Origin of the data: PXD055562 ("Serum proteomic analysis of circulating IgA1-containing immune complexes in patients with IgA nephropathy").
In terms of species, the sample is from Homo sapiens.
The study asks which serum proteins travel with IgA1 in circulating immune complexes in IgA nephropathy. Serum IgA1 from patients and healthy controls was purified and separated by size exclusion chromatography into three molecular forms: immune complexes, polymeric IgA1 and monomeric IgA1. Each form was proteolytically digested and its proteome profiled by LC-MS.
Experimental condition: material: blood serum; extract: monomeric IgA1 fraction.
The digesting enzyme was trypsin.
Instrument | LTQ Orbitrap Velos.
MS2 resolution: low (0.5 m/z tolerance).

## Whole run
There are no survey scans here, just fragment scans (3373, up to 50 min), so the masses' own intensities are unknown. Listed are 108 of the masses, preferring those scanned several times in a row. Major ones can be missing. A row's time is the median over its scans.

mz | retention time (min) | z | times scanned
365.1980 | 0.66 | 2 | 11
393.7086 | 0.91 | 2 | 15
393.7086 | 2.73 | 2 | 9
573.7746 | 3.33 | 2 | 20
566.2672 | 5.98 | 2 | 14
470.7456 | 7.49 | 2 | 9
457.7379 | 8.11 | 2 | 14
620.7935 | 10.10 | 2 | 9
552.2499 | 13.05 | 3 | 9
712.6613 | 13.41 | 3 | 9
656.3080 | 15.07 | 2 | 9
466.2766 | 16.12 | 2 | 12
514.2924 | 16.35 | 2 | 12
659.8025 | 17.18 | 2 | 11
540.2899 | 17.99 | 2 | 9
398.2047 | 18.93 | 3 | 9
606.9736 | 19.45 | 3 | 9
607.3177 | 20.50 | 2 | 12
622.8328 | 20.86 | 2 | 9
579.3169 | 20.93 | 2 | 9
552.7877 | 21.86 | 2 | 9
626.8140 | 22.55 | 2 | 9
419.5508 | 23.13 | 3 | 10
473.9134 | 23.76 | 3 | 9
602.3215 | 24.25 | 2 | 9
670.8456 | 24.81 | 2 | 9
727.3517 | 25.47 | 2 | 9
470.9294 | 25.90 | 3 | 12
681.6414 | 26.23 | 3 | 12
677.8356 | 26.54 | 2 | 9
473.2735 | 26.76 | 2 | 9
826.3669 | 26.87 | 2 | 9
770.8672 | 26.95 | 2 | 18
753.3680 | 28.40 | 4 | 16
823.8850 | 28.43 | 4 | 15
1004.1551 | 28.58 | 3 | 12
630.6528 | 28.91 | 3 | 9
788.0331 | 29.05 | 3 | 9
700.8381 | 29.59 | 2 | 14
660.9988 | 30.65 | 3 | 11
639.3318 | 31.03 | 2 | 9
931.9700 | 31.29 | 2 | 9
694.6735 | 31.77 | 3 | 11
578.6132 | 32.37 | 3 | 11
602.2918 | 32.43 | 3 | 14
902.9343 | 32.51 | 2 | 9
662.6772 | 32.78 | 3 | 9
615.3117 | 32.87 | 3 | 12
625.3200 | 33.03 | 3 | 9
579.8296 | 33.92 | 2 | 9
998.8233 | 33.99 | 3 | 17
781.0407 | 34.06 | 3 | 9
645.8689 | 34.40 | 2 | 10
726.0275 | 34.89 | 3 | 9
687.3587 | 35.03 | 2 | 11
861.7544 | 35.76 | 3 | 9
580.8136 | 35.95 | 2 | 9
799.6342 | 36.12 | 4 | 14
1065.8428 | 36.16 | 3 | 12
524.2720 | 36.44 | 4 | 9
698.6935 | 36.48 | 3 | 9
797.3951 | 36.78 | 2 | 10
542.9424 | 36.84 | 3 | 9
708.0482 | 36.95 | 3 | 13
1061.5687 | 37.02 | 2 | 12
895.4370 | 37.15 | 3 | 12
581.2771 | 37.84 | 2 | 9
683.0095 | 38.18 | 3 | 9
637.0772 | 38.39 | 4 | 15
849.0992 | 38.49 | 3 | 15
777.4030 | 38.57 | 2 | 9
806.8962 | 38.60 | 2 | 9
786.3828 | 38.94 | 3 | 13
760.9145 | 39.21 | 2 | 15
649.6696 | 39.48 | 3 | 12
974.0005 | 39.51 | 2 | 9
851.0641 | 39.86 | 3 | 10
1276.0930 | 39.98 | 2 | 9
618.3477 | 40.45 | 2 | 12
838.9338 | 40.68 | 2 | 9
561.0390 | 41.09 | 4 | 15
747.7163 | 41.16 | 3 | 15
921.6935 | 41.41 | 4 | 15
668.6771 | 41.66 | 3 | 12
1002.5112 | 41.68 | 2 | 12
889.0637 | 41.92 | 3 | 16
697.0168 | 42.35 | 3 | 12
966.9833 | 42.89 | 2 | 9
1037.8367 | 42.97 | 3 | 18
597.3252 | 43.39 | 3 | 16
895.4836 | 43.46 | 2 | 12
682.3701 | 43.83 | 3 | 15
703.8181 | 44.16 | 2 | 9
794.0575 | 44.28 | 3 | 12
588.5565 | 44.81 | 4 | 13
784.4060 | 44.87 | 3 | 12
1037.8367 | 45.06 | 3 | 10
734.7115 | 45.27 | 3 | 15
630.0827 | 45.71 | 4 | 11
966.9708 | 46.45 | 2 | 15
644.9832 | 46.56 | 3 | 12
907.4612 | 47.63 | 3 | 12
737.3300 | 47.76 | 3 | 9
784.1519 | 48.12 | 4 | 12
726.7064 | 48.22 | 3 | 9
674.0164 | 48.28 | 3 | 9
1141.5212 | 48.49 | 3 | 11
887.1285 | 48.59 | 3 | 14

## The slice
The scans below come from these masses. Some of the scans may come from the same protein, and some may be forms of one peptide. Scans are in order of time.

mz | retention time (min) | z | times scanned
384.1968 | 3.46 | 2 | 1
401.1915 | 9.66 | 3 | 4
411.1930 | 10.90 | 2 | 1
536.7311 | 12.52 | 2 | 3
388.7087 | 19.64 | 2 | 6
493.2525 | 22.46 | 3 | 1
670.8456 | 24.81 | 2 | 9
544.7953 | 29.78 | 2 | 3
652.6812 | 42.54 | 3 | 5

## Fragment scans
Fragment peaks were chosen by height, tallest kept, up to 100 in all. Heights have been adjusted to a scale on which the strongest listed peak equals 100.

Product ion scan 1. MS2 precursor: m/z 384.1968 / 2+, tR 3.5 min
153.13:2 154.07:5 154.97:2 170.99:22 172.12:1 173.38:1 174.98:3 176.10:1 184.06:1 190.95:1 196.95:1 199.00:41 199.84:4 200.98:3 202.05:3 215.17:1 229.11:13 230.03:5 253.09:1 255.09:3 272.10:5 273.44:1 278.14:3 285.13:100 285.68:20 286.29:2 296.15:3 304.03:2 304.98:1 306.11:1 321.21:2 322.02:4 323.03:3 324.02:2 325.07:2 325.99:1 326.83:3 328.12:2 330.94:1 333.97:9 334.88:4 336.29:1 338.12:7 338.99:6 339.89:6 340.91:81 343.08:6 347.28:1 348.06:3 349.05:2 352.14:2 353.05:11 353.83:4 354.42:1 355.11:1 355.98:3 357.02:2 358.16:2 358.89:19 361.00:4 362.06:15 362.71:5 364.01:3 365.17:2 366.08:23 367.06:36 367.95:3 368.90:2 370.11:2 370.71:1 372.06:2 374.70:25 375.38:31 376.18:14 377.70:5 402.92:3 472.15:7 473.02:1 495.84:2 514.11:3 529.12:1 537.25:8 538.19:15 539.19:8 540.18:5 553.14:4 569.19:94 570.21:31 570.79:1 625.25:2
Candidates: {"TPPPCPR": "near certain, 99%"}
Interpreted peaks: {"170.99": "a2", "174.98": "y1", "199.00": "b2", "255.09": "y2-NH3", "272.10": "y2", "278.14": "b3-H2O", "285.13": "y5++", "296.15": "b3", "375.38": "parent-H2O++", "472.15": "y4", "473.02": "y4 isotope", "569.19": "y5", "570.21": "y5 isotope"}

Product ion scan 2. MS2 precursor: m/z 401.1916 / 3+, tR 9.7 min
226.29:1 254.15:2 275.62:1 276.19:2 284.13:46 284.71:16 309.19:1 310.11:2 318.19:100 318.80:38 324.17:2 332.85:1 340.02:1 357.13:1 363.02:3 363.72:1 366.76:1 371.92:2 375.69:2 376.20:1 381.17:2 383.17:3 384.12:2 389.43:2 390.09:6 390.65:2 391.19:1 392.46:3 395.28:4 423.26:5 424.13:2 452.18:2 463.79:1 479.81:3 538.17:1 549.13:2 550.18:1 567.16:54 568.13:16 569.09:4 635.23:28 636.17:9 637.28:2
Candidates: {"DKHADPDFTR": "near certain, 99%"}
Interpreted peaks: {"284.13": "b5++", "318.19": "y5++", "390.09": "b7++", "395.28": "parent-H2O+++", "423.26": "y3", "424.13": "y3 isotope", "479.81": "y8++", "549.13": "b5-H2O", "567.16": "b5", "568.13": "b5 isotope", "635.23": "y5", "636.17": "y5 isotope"}

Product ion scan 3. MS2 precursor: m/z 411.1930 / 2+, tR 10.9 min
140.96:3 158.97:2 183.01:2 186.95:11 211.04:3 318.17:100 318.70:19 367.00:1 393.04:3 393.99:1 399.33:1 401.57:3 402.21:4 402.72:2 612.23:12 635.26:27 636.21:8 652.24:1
Candidates: {"ADPDFTR": "toss-up, 40%"}
Interpreted peaks: {"186.95": "b2", "318.17": "y5++", "402.21": "parent-H2O++", "635.26": "y5", "636.21": "y5 isotope"}

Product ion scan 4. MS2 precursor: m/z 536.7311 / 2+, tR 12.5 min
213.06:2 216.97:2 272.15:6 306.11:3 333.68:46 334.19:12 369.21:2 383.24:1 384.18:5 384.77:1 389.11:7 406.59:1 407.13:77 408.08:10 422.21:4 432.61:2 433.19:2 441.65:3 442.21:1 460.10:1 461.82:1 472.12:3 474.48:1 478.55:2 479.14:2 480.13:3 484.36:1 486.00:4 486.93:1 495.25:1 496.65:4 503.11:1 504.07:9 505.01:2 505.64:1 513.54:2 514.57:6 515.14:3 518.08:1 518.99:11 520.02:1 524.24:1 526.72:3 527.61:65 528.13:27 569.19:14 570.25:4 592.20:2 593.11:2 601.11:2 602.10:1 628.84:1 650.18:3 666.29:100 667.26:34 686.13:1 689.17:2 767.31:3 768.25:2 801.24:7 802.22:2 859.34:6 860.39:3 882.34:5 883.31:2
Relative to scan 1, the neutral mass is about 305.07 Da heavier. The peaks in common include scan 1's y2, y4 and y5. Moved by the same mass: scan 1's b2 to 504.07 (b5 here), b3 to 601.11 (b6 here).
Candidates: {"SCDTPPPCPR": "near certain, 99%"}
Interpreted peaks: {"272.15": "y2", "306.11": "b3", "333.68": "y6++", "384.18": "y7++", "389.11": "b4-H2O", "407.13": "b4", "408.08": "b4 isotope", "441.65": "y8++", "472.12": "y4", "504.07": "b5", "505.01": "b5 isotope", "527.61": "parent-H2O++", "569.19": "y5", "570.25": "y5 isotope", "601.11": "b6", "666.29": "y6", "667.26": "y6 isotope", "767.31": "y7", "768.25": "y7 isotope", "801.24": "b8", "802.22": "b8 isotope", "882.34": "y8", "883.31": "y8 isotope"}

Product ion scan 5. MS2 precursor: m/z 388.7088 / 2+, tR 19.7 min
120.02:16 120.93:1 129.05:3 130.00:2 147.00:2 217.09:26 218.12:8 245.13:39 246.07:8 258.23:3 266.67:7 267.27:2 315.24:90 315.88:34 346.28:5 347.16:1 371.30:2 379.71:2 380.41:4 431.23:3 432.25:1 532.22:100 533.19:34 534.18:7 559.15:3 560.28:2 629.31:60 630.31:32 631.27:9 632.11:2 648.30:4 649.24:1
Candidates: {"KNNMAAK": "toss-up, 60%"}
Interpreted peaks: {"129.05": "y1-H2O", "147.00": "y1", "315.88": "b6++", "379.71": "parent-H2O++", "559.15": "b5", "648.30": "y6", "649.24": "y6 isotope"}

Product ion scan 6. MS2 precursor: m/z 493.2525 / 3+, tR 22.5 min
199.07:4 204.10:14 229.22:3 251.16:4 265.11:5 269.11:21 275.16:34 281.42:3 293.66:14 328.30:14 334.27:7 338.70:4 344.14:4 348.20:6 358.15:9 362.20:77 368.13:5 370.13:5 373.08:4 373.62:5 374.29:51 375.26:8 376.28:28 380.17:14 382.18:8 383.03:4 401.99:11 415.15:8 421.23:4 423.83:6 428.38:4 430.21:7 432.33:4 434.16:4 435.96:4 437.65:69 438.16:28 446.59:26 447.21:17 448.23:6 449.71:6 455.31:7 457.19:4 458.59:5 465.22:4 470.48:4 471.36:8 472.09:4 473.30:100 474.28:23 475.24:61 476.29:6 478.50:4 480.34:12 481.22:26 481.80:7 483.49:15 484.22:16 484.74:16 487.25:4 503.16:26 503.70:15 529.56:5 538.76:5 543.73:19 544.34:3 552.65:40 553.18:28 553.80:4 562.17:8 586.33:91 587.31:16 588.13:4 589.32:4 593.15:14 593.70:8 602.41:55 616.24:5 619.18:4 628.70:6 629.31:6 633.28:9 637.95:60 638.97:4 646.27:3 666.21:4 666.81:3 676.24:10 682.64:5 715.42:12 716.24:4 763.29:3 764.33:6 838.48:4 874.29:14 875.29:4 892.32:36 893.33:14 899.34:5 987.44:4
Candidates: {"HNYFGGSEIVVAGK": "near certain, 99%"}
Interpreted peaks: {"204.10": "y2", "275.16": "y3", "293.66": "y6++", "358.15": "y7++", "374.29": "y4", "375.26": "y4 isotope", "382.18": "b7++", "401.99": "y8++", "415.15": "b3", "430.21": "y9++", "437.65": "b8-H2O++", "446.59": "b8++", "455.31": "y5-H2O", "473.30": "y5", "474.28": "y5 isotope", "503.16": "b9++", "543.73": "b10-H2O++", "552.65": "b10++", "562.17": "b4", "586.33": "y6", "587.31": "y6 isotope", "602.41": "b11++", "619.18": "b5", "637.95": "b12++", "676.24": "b6", "715.42": "y7", "716.24": "y7 isotope", "763.29": "b7", "892.32": "b8", "893.33": "b8 isotope", "987.44": "b9-H2O"}

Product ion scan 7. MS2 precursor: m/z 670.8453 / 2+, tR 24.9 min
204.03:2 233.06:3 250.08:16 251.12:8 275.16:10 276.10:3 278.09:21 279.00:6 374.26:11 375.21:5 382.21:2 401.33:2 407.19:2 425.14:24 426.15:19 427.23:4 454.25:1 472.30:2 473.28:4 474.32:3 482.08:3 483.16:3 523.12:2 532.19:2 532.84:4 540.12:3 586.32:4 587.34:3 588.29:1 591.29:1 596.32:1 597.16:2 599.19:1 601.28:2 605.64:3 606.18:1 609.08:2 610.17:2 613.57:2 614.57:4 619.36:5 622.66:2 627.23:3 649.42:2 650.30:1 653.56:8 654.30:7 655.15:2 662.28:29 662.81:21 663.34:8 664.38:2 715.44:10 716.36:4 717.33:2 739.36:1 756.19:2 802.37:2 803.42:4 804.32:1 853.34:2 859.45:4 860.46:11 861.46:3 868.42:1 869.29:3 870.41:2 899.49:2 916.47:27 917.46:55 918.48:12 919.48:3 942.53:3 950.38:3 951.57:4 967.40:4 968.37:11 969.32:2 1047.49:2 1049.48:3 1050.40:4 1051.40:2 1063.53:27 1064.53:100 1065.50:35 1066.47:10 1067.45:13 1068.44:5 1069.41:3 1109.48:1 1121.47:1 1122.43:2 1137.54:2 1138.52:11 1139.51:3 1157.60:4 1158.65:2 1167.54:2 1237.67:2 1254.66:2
Against scan 6, this peptide measures about 137.06 Da lighter. The peaks in common include scan 6's y2, y3, y4, y5, y6 and y7. Shifted by that mass: scan 6's b3 to 278.09 (b2 here), b4 to 425.14 (b3 here), b5 to 482.08 (b4 here).
Candidates: {"NYFGGSEIVVAGK": "near certain, 99%"}
Interpreted peaks: {"204.03": "y2", "250.08": "a2", "275.16": "y3", "278.09": "b2", "374.26": "y4", "407.19": "b3-H2O", "425.14": "b3", "473.28": "y5", "482.08": "b4", "586.32": "y6", "662.81": "parent-NH3++", "715.44": "y7", "716.36": "y7 isotope", "802.37": "y8", "859.45": "y9", "899.49": "y10-NH3", "916.47": "y10", "950.38": "b9-NH3", "967.40": "b9", "1049.48": "b10-NH3", "1063.53": "y11", "1137.54": "b11"}

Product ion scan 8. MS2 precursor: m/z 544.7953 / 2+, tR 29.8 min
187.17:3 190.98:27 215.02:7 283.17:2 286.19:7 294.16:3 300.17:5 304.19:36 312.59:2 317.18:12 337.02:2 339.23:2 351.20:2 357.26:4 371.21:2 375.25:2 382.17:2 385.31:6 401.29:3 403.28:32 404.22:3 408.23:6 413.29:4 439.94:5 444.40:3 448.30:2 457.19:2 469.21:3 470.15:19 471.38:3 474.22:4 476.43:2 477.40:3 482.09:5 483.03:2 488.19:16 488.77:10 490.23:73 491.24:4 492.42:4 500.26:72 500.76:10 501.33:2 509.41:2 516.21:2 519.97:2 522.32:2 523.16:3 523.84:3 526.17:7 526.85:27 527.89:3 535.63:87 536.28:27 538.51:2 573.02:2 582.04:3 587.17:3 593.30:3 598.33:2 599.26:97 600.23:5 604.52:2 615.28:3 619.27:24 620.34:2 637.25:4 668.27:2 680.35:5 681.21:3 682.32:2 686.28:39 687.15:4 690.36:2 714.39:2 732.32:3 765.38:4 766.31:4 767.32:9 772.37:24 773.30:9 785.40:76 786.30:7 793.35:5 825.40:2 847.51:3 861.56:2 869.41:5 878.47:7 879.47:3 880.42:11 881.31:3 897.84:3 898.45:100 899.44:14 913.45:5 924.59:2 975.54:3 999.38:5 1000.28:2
Candidates: {"LDQIESVITA": "near certain, 99%"}
Interpreted peaks: {"190.98": "y2", "304.19": "y3", "403.28": "y4", "404.22": "y4 isotope", "470.15": "b4", "490.23": "y5", "491.24": "y5 isotope", "535.63": "parent-H2O++", "599.26": "b5", "600.23": "b5 isotope", "619.27": "y6", "620.34": "y6 isotope", "668.27": "b6-H2O", "686.28": "b6", "687.15": "b6 isotope", "714.39": "y7-H2O", "732.32": "y7", "767.32": "b7-H2O", "785.40": "b7", "786.30": "b7 isotope", "880.42": "b8-H2O", "881.31": "b8-H2O isotope", "898.45": "b8", "899.44": "b8 isotope", "975.54": "y9"}

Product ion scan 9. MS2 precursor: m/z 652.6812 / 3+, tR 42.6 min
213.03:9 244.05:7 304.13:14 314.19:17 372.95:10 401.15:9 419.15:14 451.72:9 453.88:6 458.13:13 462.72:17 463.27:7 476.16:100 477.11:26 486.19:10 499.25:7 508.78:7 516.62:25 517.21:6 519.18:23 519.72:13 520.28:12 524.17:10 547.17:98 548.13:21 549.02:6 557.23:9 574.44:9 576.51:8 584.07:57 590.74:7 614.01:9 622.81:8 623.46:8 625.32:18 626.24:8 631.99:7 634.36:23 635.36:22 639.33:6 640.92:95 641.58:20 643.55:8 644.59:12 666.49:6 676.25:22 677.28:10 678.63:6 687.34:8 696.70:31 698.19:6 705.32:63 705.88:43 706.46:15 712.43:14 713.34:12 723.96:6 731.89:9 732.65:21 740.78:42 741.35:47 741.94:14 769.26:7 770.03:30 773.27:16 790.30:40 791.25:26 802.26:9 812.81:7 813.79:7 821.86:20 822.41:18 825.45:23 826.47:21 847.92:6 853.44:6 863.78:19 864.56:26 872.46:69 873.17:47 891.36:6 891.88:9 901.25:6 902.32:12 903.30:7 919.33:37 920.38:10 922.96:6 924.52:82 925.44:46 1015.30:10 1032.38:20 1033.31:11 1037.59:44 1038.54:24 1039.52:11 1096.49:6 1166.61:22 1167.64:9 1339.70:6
Candidates: {"IVTPLTSLVIENEAGDER": "near certain, 99%"}
Interpreted peaks: {"213.03": "b2", "304.13": "y2", "314.19": "b3", "401.15": "y3-H2O", "419.15": "y3", "453.88": "b9-H2O++", "458.13": "y4-H2O", "462.72": "b9++", "476.16": "y4", "477.11": "y4 isotope", "516.62": "y9++", "524.17": "b5", "547.17": "y5", "548.13": "y5 isotope", "584.07": "b11++", "622.81": "y11++", "625.32": "b6", "626.24": "b6 isotope", "631.99": "b12-H2O++", "640.92": "b12++", "666.49": "y12++", "676.25": "y6", "677.28": "y6 isotope", "705.32": "b13++", "712.43": "b7", "731.89": "b14-H2O++", "741.35": "b14++", "773.27": "y7-NH3 or y14++", "790.30": "y7", "791.25": "y7 isotope", "821.86": "y15++", "825.45": "b8", "872.46": "y16++", "891.88": "b17++", "901.25": "y8-H2O", "902.32": "y8-NH3", "903.30": "y8-NH3 isotope", "919.33": "y8", "920.38": "y8 isotope", "924.52": "b9", "925.44": "b9 isotope", "1032.38": "y9", "1033.31": "y9 isotope", "1037.59": "b10", "1038.54": "b10 isotope", "1166.61": "b11", "1167.64": "b11 isotope"}

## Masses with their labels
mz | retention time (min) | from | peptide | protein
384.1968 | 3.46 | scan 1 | TPPPCPR | IGHG3
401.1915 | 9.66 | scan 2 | DKHADPDFTR | ITIH2
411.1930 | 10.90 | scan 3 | ADPDFTR (only a guess) | ITIH2, if the peptide is right
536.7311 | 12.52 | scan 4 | SCDTPPPCPR | IGHG3
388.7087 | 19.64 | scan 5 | KNNMAAK (uncertain) | -
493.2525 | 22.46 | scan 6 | HNYFGGSEIVVAGK | ITIH2
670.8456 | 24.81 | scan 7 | NYFGGSEIVVAGK | ITIH2
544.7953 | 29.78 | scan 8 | LDQIESVITA | ITIH2
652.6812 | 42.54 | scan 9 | IVTPLTSLVIENEAGDER | ITIH2

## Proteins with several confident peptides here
- Scans 1 and 4: 2 peptides of Immunoglobulin heavy constant gamma 3 (IGHG3, P01860). These scans cover residues 119-128 of its 446 residues.
- Scans 2, 6, 7, 8 and 9: 5 peptides of Inter-alpha-trypsin inhibitor heavy chain H2 (ITIH2, P19823). These scans cover residues 519-532, 538-547, 572-581 and 621-638 of its 946 residues. Scan 3 may belong here too.